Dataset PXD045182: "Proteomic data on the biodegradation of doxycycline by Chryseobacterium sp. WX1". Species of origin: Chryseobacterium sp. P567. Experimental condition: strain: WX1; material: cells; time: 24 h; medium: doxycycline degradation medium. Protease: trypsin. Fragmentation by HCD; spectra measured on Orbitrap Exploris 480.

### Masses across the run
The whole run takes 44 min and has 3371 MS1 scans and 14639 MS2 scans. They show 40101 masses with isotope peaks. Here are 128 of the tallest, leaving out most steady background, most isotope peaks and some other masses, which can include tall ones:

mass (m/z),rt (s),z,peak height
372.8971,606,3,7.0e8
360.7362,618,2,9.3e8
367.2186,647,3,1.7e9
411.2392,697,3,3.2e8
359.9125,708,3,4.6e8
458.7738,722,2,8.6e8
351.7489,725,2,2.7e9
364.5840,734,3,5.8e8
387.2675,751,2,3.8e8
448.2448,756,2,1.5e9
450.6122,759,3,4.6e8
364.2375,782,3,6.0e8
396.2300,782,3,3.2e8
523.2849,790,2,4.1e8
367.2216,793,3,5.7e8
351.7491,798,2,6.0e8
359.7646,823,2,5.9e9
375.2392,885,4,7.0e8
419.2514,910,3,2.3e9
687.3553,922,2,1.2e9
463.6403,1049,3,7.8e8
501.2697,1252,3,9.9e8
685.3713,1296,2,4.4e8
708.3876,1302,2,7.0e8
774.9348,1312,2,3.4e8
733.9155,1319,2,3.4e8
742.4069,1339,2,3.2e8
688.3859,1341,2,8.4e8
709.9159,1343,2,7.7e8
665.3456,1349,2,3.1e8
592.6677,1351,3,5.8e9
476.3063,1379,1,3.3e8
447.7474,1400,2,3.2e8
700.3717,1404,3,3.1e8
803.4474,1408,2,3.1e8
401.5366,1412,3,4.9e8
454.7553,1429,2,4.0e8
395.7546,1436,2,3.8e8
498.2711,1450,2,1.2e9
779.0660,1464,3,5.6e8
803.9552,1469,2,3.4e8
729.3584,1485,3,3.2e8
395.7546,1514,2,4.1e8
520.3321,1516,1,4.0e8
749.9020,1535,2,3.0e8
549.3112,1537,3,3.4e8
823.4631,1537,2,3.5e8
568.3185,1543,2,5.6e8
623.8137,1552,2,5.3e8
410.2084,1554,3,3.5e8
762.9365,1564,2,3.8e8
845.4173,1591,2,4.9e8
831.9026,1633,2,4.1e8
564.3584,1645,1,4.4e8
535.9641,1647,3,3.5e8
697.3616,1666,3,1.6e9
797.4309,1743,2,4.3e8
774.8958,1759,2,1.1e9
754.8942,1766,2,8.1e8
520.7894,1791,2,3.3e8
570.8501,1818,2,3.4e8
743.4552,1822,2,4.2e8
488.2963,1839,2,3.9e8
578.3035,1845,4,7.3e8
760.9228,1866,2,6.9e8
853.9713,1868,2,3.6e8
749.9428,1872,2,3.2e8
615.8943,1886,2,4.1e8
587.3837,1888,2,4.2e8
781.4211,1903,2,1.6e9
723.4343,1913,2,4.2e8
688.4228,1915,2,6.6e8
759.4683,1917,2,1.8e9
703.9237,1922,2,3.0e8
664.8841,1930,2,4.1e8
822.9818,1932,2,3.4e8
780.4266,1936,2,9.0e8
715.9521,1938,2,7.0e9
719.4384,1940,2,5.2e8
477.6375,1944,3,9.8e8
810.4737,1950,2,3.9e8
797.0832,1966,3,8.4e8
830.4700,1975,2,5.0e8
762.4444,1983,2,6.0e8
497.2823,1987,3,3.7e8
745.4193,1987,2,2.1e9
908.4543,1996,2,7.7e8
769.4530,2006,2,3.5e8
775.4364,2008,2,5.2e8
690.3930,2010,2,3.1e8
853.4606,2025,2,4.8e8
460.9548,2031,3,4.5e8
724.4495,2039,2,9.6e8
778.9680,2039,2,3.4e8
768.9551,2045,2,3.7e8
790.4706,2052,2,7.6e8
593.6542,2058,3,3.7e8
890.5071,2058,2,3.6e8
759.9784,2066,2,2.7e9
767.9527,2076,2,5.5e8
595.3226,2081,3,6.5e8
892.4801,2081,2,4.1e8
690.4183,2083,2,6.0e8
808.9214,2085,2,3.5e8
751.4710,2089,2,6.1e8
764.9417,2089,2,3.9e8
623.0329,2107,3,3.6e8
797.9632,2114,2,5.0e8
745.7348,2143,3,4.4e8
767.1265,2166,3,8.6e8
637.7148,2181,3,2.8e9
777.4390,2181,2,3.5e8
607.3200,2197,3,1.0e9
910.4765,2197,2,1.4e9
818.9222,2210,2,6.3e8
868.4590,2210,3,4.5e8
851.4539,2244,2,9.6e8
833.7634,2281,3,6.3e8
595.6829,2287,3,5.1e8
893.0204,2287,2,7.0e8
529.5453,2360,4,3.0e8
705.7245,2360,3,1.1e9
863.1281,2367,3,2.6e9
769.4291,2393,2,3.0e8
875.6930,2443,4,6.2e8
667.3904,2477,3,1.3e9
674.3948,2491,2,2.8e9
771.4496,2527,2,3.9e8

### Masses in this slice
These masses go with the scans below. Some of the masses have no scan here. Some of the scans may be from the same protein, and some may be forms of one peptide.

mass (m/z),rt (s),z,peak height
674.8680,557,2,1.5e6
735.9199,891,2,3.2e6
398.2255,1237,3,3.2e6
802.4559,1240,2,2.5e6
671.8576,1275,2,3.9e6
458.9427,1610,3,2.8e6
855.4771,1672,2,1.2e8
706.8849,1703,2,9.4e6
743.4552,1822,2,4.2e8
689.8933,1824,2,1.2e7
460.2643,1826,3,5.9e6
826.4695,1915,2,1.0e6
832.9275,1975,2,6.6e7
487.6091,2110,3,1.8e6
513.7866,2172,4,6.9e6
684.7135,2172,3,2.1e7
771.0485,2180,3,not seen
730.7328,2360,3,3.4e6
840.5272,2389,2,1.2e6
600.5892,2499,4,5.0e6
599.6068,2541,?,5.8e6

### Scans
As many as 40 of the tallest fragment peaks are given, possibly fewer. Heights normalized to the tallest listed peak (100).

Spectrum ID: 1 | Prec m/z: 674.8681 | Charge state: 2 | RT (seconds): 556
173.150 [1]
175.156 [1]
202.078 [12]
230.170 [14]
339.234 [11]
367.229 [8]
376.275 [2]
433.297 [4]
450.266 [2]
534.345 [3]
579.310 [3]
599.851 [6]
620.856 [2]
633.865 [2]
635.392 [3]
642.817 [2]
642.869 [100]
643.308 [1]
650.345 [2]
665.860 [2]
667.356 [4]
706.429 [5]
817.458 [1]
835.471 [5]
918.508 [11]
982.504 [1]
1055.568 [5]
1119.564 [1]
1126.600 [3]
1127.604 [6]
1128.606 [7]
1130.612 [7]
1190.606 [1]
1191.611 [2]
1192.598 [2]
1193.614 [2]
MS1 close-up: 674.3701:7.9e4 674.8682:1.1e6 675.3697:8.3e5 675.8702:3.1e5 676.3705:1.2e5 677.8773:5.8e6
Annotated peaks: y1 +K(+229.16) 376.275 | y2 +G 433.297 | y3 +T 534.345 | y4 +T 635.392 | y5 +A 706.429 | y6 +E 835.471 | y7 +M(+15.99) 982.504 | b1 +(+229.16)-H 367.229 | b3 +M(+15.99)E 643.308 | y6-H2O 817.458 | y7-CH4SO 918.508 | b2-CH4SO 450.266 | b3-CH4SO 579.310 | b4-CH4SO 650.345 | a1 339.234 | parent-CH4SO++ 642.869 | parent-H2O++ 665.860 | cleaved tag 230.170
Best hit: (+229.16)-HM(+15.99)EATTGK(+229.16)
Assignment confidence: 0.99
Source protein: 2,3-bisphosphoglycerate-independent phosphoglycerate mutase (gpmI, A0A411DTC7, Chryseobacterium indologenes)

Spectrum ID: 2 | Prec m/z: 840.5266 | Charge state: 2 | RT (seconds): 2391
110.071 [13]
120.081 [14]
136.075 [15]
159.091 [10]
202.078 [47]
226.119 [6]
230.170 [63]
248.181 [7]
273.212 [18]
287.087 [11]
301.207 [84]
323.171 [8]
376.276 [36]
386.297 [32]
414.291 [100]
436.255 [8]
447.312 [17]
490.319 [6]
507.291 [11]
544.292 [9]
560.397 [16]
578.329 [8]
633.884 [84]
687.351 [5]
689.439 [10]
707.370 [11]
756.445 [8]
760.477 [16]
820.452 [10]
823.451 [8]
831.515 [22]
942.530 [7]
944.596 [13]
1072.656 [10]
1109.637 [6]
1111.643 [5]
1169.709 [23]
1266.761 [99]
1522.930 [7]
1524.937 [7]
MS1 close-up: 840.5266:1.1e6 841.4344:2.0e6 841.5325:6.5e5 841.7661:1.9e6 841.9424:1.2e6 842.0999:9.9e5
Annotated peaks: y1 +K(+229.16) 376.276 | y2 +A 447.312 | y3 +L 560.397 | y4 +E 689.439 | y5 +A 760.477 | y6 +A 831.515 | y7 +I 944.596 | y8 +Q 1072.656 | y9 +P 1169.709 | y10 +P 1266.761 | y10++ 633.884 | b1 +(+229.16)-A 301.207 | b2 +I 414.291 | a1 273.212 | a2 386.297 | int. PQ 226.119 | int. PPQ 323.171 | int. IPPQ 436.255 | int. PPQIA 507.291 | int. PPQIAA 578.329 | cleaved tag 230.170
Best hit: (+229.16)-AIPPQIAAELAK(+229.16)
Assignment confidence: 0.99
Source protein: VWA domain-containing protein (EG352_09245, A0A1Z3W3G8, Chryseobacterium indologenes)

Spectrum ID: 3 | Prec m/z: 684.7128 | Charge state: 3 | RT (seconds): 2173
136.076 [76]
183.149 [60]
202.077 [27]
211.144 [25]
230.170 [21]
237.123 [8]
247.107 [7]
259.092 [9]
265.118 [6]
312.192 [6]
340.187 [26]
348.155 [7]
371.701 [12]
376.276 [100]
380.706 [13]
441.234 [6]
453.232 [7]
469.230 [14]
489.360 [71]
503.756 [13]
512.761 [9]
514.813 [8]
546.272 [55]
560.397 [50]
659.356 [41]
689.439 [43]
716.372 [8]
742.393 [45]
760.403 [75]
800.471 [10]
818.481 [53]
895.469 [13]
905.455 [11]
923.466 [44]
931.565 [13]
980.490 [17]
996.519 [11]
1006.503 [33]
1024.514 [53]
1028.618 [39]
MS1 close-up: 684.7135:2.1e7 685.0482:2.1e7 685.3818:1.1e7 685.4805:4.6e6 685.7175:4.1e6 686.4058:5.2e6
Annotated peaks: y1 +K(+229.16) 376.276 | y2 +I 489.360 | y3 +A 560.397 | y4 +E 689.439 | y5 +E 818.481 | y6 +I 931.565 | y7 +P 1028.618 | y7++ 514.813 | b3 +(+229.16)-SND 546.272 | b4 +L 659.356 | b5 +T 760.403 | b6 +Y 923.466 | b7 +T 1024.514 | y5-H2O 800.471 | b5-H2O 742.393 | b6-H2O 905.455 | b7-H2O 1006.503 | a6 895.469 | a7 996.519 | int. PI-CO 183.149 | int. PI 211.144 | int. TY-CO 237.123 | int. TY-H2O 247.107 | int. EE 259.092 | int. TY 265.118 | int. TPI 312.192 | int. PIE 340.187 | int. TPIE 441.234 | int. PIEE 469.230 | immonium Y 136.076 | cleaved tag 230.170
Best hit: (+229.16)-SNDLTYTPIEEAIK(+229.16)
Assignment confidence: 0.99
Source protein: ATP-dependent 6-phosphofructokinase (pfkA, A0A411DKE8, Chryseobacterium indologenes)

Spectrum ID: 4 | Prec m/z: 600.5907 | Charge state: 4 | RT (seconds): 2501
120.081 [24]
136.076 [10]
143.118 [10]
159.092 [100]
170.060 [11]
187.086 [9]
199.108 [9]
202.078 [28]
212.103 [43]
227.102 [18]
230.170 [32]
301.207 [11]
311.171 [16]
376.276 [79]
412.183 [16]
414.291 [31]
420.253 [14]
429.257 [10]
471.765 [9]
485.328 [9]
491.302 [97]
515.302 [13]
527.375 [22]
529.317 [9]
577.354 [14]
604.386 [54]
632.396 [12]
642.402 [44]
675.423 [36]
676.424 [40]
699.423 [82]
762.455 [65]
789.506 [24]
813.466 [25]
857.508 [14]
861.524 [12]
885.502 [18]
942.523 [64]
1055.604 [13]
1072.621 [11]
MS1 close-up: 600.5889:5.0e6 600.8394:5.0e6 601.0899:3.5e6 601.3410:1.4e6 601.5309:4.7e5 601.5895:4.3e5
Annotated peaks: y1 +K(+229.16) 376.276 | y2 +D 491.302 | y3 +I 604.386 | y4 +A 675.423 | y5 +S 762.455 | y6 +V 861.524 | y8 +PN 1072.621 | b1 +(+229.16)-A 301.207 | b2 +I 414.291 | b3 +L 527.375 | b4 +D 642.402 | b5 +G 699.423 | b6 +W 885.502 | b7 +G 942.523 | b8 +L 1055.604 | a6 857.508 | int. NP 212.103 | int. PNV 311.171 | immonium W 159.092 | cleaved tag 230.170
Best hit: (+229.16)-AILDGWGLGTNPNVSAIDK(+229.16)
Assignment confidence: 0.99
Source protein: 2,3-bisphosphoglycerate-independent phosphoglycerate mutase (gpmI, A0A411DTC7, Chryseobacterium indologenes)

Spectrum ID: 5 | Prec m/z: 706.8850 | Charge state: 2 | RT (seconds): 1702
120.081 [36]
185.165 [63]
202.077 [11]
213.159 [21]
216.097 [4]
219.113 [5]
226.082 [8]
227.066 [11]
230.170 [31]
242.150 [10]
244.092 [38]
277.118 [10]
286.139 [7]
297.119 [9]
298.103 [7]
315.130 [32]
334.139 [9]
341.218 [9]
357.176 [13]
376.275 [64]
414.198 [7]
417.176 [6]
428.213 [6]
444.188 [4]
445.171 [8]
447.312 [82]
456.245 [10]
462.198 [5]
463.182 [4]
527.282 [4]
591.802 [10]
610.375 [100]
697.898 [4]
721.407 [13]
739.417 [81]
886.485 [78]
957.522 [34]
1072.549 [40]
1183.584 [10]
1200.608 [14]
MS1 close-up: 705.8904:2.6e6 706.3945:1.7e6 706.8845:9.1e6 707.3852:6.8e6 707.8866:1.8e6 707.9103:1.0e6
Annotated peaks: y1 +K(+229.16) 376.275 | y2 +A 447.312 | y3 +Y 610.375 | y4 +E 739.417 | y5 +F 886.485 | y6 +A 957.522 | y7 +D 1072.549 | y8 +Q 1200.608 | b2 +VI 213.159 | b3 +Q 341.218 | b4 +D 456.245 | b5 +A 527.282 | y4-H2O 721.407 | y8-NH3 1183.584 | y8-H2O++ 591.802 | a2 185.165 | int. QD-CO 216.097 | int. AF 219.113 | int. IQ 242.150 | int. QD 244.092 | int. FE 277.118 | int. QDA 315.130 | int. DAF 334.139 | int. IQD 357.176 | int. IQDA 428.213 | int. QDAF 462.198 | int. DAFE 463.182 | immonium F 120.081 | cleaved tag 230.170
Best hit: VIQDAFEYAK(+229.16)
Assignment confidence: 0.99
Source protein: 2,3-bisphosphoglycerate-independent phosphoglycerate mutase (gpmI, A0A411DTC7, Chryseobacterium indologenes)

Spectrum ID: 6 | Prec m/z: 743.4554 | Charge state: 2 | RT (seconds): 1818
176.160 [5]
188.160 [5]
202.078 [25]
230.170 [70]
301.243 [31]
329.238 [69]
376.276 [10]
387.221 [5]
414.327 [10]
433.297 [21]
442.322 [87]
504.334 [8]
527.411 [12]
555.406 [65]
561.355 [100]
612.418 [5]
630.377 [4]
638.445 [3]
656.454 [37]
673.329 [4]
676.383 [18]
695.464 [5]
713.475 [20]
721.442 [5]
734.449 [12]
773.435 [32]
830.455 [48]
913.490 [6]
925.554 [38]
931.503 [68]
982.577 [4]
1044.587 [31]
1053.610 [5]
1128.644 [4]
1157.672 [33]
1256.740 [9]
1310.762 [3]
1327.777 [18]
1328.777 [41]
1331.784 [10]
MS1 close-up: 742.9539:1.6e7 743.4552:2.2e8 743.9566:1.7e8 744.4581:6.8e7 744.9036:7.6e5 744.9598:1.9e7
Annotated peaks: y1 +K(+229.16) 376.276 | y2 +G 433.297 | y3 +A 504.334 | y4 +G 561.355 | y5 +N(+0.98) 676.383 | y6 +P 773.435 | y6++ 387.221 | y7 +G 830.455 | y8 +T 931.503 | y9 +I 1044.587 | y10 +L 1157.672 | b1 +(+229.16)-V 329.238 | b2 +L 442.322 | b3 +I 555.406 | b4 +T 656.454 | b5 +G 713.475 | b7 +PN(+0.98) 925.554 | b8 +G 982.577 | b9 +A 1053.610 | y8-H2O 913.490 | b4-H2O 638.445 | b5-H2O 695.464 | a1 301.243 | a2 414.327 | a3 527.411 | parent-H2O++ 734.449 | cleaved tag 230.170
Best hit: (+229.16)-VLITGPN(+0.98)GAGK(+229.16)
Assignment confidence: 0.99
Source protein: Sigma-54-dependent Fis family transcriptional regulator (EU348_21545, A0A411DTI8, Chryseobacterium indologenes)

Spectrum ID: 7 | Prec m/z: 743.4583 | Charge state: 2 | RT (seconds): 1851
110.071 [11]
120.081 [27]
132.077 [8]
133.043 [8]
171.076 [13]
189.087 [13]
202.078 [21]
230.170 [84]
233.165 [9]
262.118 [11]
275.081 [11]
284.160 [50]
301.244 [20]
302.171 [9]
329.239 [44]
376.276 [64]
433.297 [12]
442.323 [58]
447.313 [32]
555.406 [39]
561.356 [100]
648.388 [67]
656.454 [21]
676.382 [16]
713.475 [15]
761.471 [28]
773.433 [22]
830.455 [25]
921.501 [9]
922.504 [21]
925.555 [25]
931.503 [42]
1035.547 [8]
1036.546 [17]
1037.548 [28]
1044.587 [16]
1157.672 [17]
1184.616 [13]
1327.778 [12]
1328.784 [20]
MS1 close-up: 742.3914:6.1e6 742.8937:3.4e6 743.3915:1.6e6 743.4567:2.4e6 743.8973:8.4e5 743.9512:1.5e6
Same precursor as scan 6. The peaks in common include that scan's y2, y4, y5, y6, y7, y8, y9 and y10.
Annotated peaks: y1 +K(+229.16) 376.276 | y2 +G 433.297 | y4 +GA 561.356 | y5 +N(+0.98) 676.382 | y6 +P 773.433 | y7 +G 830.455 | y8 +T 931.503 | y9 +I 1044.587 | y10 +L 1157.672 | b1 +(+229.16)-V 329.239 | b2 +L 442.323 | b3 +I 555.406 | b4 +T 656.454 | b5 +G 713.475 | b7 +PN(+0.98) 925.555 | a1 301.244 | cleaved tag 230.170
Best hit: (+229.16)-VLITGPN(+0.98)GAGK(+229.16)
Assignment confidence: 0.99
Source protein: Sigma-54-dependent Fis family transcriptional regulator (EU348_21545, A0A411DTI8, Chryseobacterium indologenes)

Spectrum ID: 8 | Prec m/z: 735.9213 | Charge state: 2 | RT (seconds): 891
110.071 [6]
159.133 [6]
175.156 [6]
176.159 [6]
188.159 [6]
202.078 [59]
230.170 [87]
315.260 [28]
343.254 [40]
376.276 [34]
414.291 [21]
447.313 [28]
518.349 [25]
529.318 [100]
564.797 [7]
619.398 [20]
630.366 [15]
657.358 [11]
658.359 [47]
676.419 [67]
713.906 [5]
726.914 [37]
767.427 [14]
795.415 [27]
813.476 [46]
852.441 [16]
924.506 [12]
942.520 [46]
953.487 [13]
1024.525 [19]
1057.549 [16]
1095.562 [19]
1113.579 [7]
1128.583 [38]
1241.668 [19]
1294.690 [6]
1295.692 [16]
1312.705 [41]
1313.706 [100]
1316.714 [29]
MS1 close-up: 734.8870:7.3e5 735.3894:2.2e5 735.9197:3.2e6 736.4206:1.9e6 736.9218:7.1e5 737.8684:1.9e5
Annotated peaks: y1 +K(+229.16) 376.276 | y2 +A 447.313 | y3 +A 518.349 | y4 +T 619.398 | y5 +G 676.419 | y6 +H 813.476 | y7 +E 942.520 | y8 +D 1057.549 | y9 +A 1128.583 | y9++ 564.797 | b1 +(+229.16)-I 343.254 | b2 +A 414.291 | b3 +D 529.318 | b4 +E 658.359 | b5 +H 795.415 | b6 +G 852.441 | b7 +T 953.487 | b8 +A 1024.525 | b9 +A 1095.562 | y7-H2O 924.506 | a1 315.260 | a4 630.366 | a5 767.427 | parent-H2O++ 726.914 | immonium H 110.071 | cleaved tag 230.170
Best hit: (+229.16)-IADEHGTAAK(+229.16)
Assignment confidence: 0.99
Source protein: Sigma-54-dependent Fis family transcriptional regulator (EU348_21545, A0A411DTI8, Chryseobacterium indologenes)

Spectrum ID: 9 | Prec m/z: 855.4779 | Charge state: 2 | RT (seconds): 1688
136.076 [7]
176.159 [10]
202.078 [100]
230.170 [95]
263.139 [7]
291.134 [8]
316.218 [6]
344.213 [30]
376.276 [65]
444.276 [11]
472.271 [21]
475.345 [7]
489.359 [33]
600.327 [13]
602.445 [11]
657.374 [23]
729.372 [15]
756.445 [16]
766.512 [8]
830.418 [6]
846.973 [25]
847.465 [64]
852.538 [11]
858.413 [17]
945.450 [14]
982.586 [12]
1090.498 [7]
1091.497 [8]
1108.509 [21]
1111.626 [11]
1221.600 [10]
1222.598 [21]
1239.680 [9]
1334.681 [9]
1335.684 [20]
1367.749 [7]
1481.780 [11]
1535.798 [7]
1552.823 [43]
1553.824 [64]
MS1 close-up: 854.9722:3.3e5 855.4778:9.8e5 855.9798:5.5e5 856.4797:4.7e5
Annotated peaks: y1 +K(+229.16) 376.276 | y2 +L 489.359 | y3 +I 602.445 | y5 +SY 852.538 | b1 +(+229.16)-N 344.213 | b2 +Q 472.271 | b3 +Q 600.327 | b4 +E 729.372 | b5 +E 858.413 | b6 +S 945.450 | b7 +Y 1108.509 | b8 +I 1221.600 | b9 +L 1334.681 | b7-H2O 1090.498 | a1 316.218 | a2 444.276 | a5 830.418 | immonium Y 136.076 | cleaved tag 230.170 | b7-H2O iso1 1091.497
Best hit: (+229.16)-NQQEESYILK(+229.16)
Assignment confidence: 0.99
Source protein: Aspartokinase (EG352_09355, A0A1Z3W3C3, Chryseobacterium indologenes)

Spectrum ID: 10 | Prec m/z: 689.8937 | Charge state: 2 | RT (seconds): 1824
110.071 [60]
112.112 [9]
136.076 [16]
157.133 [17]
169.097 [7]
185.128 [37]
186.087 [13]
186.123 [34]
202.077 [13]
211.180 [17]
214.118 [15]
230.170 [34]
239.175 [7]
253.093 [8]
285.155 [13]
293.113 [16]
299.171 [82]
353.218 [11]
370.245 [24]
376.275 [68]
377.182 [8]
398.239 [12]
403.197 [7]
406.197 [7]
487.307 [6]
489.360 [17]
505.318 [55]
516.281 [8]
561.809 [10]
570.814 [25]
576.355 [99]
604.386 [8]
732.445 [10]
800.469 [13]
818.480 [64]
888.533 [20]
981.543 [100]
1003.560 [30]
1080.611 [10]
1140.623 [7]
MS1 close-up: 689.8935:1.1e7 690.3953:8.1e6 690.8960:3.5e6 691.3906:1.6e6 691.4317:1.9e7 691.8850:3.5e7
Annotated peaks: y1 +K(+229.16) 376.275 | y2 +E 505.318 | y3 +A 576.355 | y5 +EL 818.480 | y6 +Y 981.543 | y7 +V 1080.611 | b2 +LA 185.128 | b3 +N 299.171 | b4 +V 398.239 | y2-H2O 487.307 | y5-H2O 800.469 | a2 157.133 | a4 370.245 | int. AN 186.087 | int. NV-CO 186.123 | int. NV 214.118 | int. ANV 285.155 | int. YE 293.113 | int. NVY 377.182 | int. YEL 406.197 | immonium Y 136.076 | cleaved tag 230.170
Best hit: LANVYELAEK(+229.16)
Assignment confidence: 0.99
Source protein: ATP-dependent 6-phosphofructokinase (pfkA, A0A411DKE8, Chryseobacterium indologenes)

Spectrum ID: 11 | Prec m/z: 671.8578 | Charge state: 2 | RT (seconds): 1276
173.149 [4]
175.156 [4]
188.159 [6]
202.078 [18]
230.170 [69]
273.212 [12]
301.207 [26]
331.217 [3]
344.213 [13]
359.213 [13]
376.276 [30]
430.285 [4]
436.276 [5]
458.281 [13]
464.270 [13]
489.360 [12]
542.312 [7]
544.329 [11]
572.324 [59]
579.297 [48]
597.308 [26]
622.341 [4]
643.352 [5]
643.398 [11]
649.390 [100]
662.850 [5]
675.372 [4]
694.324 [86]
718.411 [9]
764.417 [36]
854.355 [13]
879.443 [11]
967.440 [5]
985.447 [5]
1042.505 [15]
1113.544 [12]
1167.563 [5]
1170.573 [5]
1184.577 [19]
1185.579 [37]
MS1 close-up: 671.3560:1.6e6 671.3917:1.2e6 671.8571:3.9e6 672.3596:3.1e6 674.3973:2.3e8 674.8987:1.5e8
Annotated peaks: y1 +K(+229.16) 376.276 | y2 +I 489.360 | y3 +C(+57.02) 649.390 | y4 +N(+0.98) 764.417 | y5 +D 879.443 | y6 +Y 1042.505 | b1 +(+229.16)-A 301.207 | b2 +Y 464.270 | b3 +D 579.297 | b4 +N(+0.98) 694.324 | b5 +C(+57.02) 854.355 | b6 +I 967.440 | a1 273.212 | a2 436.276 | parent-H2O++ 662.850 | cleaved tag 230.170
Best hit: (+229.16)-AYDN(+0.98)C(+57.02)IK(+229.16)
Assignment confidence: 0.99
Source protein: ATP-dependent 6-phosphofructokinase (pfkA, A0A411DKE8, Chryseobacterium indologenes)

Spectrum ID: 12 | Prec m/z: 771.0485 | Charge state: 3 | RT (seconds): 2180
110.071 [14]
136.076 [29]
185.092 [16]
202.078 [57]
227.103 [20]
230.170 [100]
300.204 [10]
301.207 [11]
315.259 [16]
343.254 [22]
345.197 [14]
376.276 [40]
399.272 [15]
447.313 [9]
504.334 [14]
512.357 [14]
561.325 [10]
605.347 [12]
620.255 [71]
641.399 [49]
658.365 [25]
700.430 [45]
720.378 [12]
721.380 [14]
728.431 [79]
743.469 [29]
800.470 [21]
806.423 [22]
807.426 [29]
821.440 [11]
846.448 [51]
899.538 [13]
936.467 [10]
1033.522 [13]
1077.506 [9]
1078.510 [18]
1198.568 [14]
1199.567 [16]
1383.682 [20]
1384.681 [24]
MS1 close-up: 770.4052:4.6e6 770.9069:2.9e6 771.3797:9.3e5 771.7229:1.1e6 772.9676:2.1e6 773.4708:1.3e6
Annotated peaks: y1 +K(+229.16) 376.276 | y2 +Q 504.334 | y13++ 846.448 | b1 +(+229.16)-D 345.197 | b3 +C(+57.02)D 620.255 | immonium H 110.071 | cleaved tag 230.170
Best hit: (+229.16)-DC(+57.02)DPHSGLGFIDELQK(+229.16) plus a sodium ion in place of a proton (+21.982 Da), site not determined
Assignment confidence: 0.35
Source protein: 2,3-bisphosphoglycerate-independent phosphoglycerate mutase (gpmI, A0A411DTC7, Chryseobacterium indologenes), if the peptide is right

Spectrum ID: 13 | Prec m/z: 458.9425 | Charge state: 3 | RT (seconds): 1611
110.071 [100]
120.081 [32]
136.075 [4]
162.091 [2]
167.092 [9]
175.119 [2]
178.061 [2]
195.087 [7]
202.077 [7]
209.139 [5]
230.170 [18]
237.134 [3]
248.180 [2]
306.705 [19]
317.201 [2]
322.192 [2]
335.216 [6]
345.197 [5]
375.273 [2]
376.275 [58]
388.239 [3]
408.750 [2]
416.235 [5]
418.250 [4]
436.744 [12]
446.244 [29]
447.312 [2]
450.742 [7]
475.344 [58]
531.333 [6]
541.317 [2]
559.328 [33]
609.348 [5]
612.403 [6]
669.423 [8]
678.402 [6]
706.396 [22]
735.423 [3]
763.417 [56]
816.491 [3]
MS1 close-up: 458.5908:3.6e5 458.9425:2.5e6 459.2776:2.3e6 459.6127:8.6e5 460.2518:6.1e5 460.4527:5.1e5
Annotated peaks: y1 +K(+229.16) 376.275 | y2 +V 475.344 | y3 +H 612.403 | y3++ 306.705 | y4 +G 669.423 | y4++ 335.216 | y5 +F 816.491 | y5++ 408.750 | b1 +(+229.16)-S 317.201 | b2 +E 446.244 | b3 +L 559.328 | b4 +F 706.396 | b5 +G 763.417 | b6++ +H 450.742 | b3-H2O 541.317 | a2 418.250 | a3 531.333 | a4 678.402 | a5 735.423 | int. GH-CO 167.092 | int. GH 195.087 | int. HV-CO 209.139 | int. HV 237.134 | immonium H 110.071 | immonium F 120.081 | cleaved tag 230.170
Best hit: (+229.16)-SELFGHVK(+229.16)
Assignment confidence: 0.99
Source protein: Sigma-54-dependent Fis family transcriptional regulator (EU348_21545, A0A411DTI8, Chryseobacterium indologenes)

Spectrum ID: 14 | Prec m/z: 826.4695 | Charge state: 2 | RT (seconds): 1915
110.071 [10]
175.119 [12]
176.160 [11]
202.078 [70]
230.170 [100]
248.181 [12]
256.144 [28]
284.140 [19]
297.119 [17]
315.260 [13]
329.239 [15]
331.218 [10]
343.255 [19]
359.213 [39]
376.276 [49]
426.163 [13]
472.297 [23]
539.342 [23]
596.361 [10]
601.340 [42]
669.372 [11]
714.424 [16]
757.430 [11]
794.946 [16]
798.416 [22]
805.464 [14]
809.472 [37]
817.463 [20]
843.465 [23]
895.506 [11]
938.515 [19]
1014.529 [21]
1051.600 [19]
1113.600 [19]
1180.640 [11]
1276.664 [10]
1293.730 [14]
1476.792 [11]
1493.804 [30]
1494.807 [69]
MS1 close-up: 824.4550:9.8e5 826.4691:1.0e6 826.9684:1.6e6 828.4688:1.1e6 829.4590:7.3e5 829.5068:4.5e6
Annotated peaks: y1 +K(+229.16) 376.276 | y2 +Y 539.342 | y3 +G 596.361 | y6 +GLE 895.506 | b1 +(+229.16)-V 329.239 | b5 757.430 | b9 1113.600 | b10 +Y 1276.664 | parent-H2O++ 817.463 | cleaved tag 230.170
Best hit: (+229.16)-VIAEDGLEGYK(+229.16)
Assignment confidence: 0.99
Source protein: Sigma-54-dependent Fis family transcriptional regulator (EU348_21545, A0A411DTI8, Chryseobacterium indologenes)

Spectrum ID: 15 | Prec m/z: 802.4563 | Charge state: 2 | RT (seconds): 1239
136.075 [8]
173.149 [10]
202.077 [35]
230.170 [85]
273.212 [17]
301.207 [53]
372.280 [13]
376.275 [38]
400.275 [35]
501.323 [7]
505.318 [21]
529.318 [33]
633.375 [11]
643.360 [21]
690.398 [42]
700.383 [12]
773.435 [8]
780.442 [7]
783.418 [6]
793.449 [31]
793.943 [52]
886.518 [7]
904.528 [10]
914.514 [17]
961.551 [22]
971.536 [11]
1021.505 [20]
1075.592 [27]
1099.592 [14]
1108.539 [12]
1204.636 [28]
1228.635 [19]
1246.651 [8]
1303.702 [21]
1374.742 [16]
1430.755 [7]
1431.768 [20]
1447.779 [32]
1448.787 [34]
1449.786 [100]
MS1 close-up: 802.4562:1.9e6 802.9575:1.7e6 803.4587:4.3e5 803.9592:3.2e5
Annotated peaks: y1 +K(+229.16) 376.275 | y2 +E 505.318 | y3 +Q 633.375 | y4 +G 690.398 | y6 +TL 904.528 | y7 +G 961.551 | y8 +N 1075.592 | y9 +E 1204.636 | y10 +V 1303.702 | b1 +(+229.16)-A 301.207 | b2 +V 400.275 | b3 +E 529.318 | b4 +N 643.360 | b5 +G 700.383 | b7 +TL 914.514 | b8 +G 971.536 | b9 +Q 1099.592 | b10 +E 1228.635 | y6-H2O 886.518 | b6-H2O 783.418 | a1 273.212 | a2 372.280 | a3 501.323 | parent-H2O++ 793.449 | parent-NH3++ 793.943 | cleaved tag 230.170
Best hit: (+229.16)-AVENGTLGQEK(+229.16)
Assignment confidence: 0.99
Source protein: 2,3-bisphosphoglycerate-independent phosphoglycerate mutase (gpmI, A0A411DTC7, Chryseobacterium indologenes)

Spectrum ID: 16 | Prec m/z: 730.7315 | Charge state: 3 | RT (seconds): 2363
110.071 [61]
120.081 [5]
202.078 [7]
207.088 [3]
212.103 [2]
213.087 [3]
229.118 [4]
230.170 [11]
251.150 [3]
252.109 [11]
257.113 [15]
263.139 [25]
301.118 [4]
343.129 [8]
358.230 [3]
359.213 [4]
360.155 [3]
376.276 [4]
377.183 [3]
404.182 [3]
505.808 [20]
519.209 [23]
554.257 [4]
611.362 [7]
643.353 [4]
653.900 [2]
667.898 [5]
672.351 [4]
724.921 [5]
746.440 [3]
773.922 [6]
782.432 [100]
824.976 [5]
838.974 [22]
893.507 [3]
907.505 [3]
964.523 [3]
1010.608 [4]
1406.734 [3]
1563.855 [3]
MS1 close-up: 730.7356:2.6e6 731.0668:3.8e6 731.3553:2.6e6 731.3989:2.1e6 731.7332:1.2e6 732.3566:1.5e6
Annotated peaks: y2 +PF 263.139 | y3 +N 377.183 | b1 +(+229.16)-E 359.213 | b4 +FFK(+229.16) 1010.608 | b4++ 505.808 | b7++ +PNL 667.898 | b8++ +N 724.921 | b9 +D 1563.855 | b9++ 782.432 | b10++ +I 838.974 | b11++ +H 907.505 | b12++ +N 964.523 | y3-NH3 360.155 | b9-NH3++ 773.922 | int. PN 212.103 | int. DI 229.118 | int. IH 251.150 | int. HN 252.109 | int. PNLND 554.257 | immonium H 110.071 | immonium F 120.081 | cleaved tag 230.170
Best hit: (+229.16)-EFFK(+229.16)PNLNDIHNPF
Assignment confidence: 0.99
Source protein: Single-stranded-DNA-specific exonuclease RecJ (recJ, A0A1Z3W7H8, Chryseobacterium indologenes)

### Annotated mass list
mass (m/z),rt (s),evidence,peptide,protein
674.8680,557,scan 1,(+229.16)-HM(+15.99)EATTGK(+229.16),gpmI
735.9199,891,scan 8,(+229.16)-IADEHGTAAK(+229.16),Sigma-54-dependent Fis family transcriptional regulator (A0A411DTI8)
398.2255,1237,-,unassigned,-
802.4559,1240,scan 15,(+229.16)-AVENGTLGQEK(+229.16),gpmI
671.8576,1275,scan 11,(+229.16)-AYDN(+0.98)C(+57.02)IK(+229.16),pfkA
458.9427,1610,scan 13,(+229.16)-SELFGHVK(+229.16),Sigma-54-dependent Fis family transcriptional regulator (A0A411DTI8)
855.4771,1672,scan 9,(+229.16)-NQQEESYILK(+229.16),Aspartokinase (A0A1Z3W3C3)
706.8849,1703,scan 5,VIQDAFEYAK(+229.16),gpmI
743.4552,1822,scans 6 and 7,(+229.16)-VLITGPN(+0.98)GAGK(+229.16),Sigma-54-dependent Fis family transcriptional regulator (A0A411DTI8)
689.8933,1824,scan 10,LANVYELAEK(+229.16),pfkA
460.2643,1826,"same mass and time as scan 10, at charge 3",LANVYELAEK(+229.16),pfkA
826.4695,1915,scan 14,(+229.16)-VIAEDGLEGYK(+229.16),Sigma-54-dependent Fis family transcriptional regulator (A0A411DTI8)
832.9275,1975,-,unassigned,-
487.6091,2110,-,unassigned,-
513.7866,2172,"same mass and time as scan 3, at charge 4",(+229.16)-SNDLTYTPIEEAIK(+229.16),pfkA
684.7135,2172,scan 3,(+229.16)-SNDLTYTPIEEAIK(+229.16),pfkA
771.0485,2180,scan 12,"(+229.16)-DC(+57.02)DPHSGLGFIDELQK(+229.16) plus a sodium ion in place of a proton (+21.982 Da), site not determined (only a guess)","gpmI, if the peptide is right"
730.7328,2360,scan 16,(+229.16)-EFFK(+229.16)PNLNDIHNPF,recJ
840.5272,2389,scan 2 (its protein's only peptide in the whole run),(+229.16)-AIPPQIAAELAK(+229.16),VWA domain-containing protein (A0A1Z3W3G8) (rests on one peptide)
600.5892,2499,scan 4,(+229.16)-AILDGWGLGTNPNVSAIDK(+229.16),gpmI
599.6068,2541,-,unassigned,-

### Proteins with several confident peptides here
- Scans 1, 4, 5 and 15: 4 peptides of 2,3-bisphosphoglycerate-independent phosphoglycerate mutase (gpmI, A0A411DTC7, Chryseobacterium indologenes). These scans cover residues 8-26, 84-104 and 170-177 of its 513 residues. Scan 12 may belong here too.
- Scans 3, 10 and 11: 3 peptides of ATP-dependent 6-phosphofructokinase (pfkA, A0A411DKE8, Chryseobacterium indologenes). These scans cover residues 90-96, 232-241 and 297-310 of its 328 residues.
- Scans 6, 7, 8, 13 and 14: 4 peptides of Sigma-54-dependent Fis family transcriptional regulator (EU348_21545, A0A411DTI8, Chryseobacterium indologenes). These scans cover residues 31-41, 172-182, 215-222 and 337-346 of its 394 residues.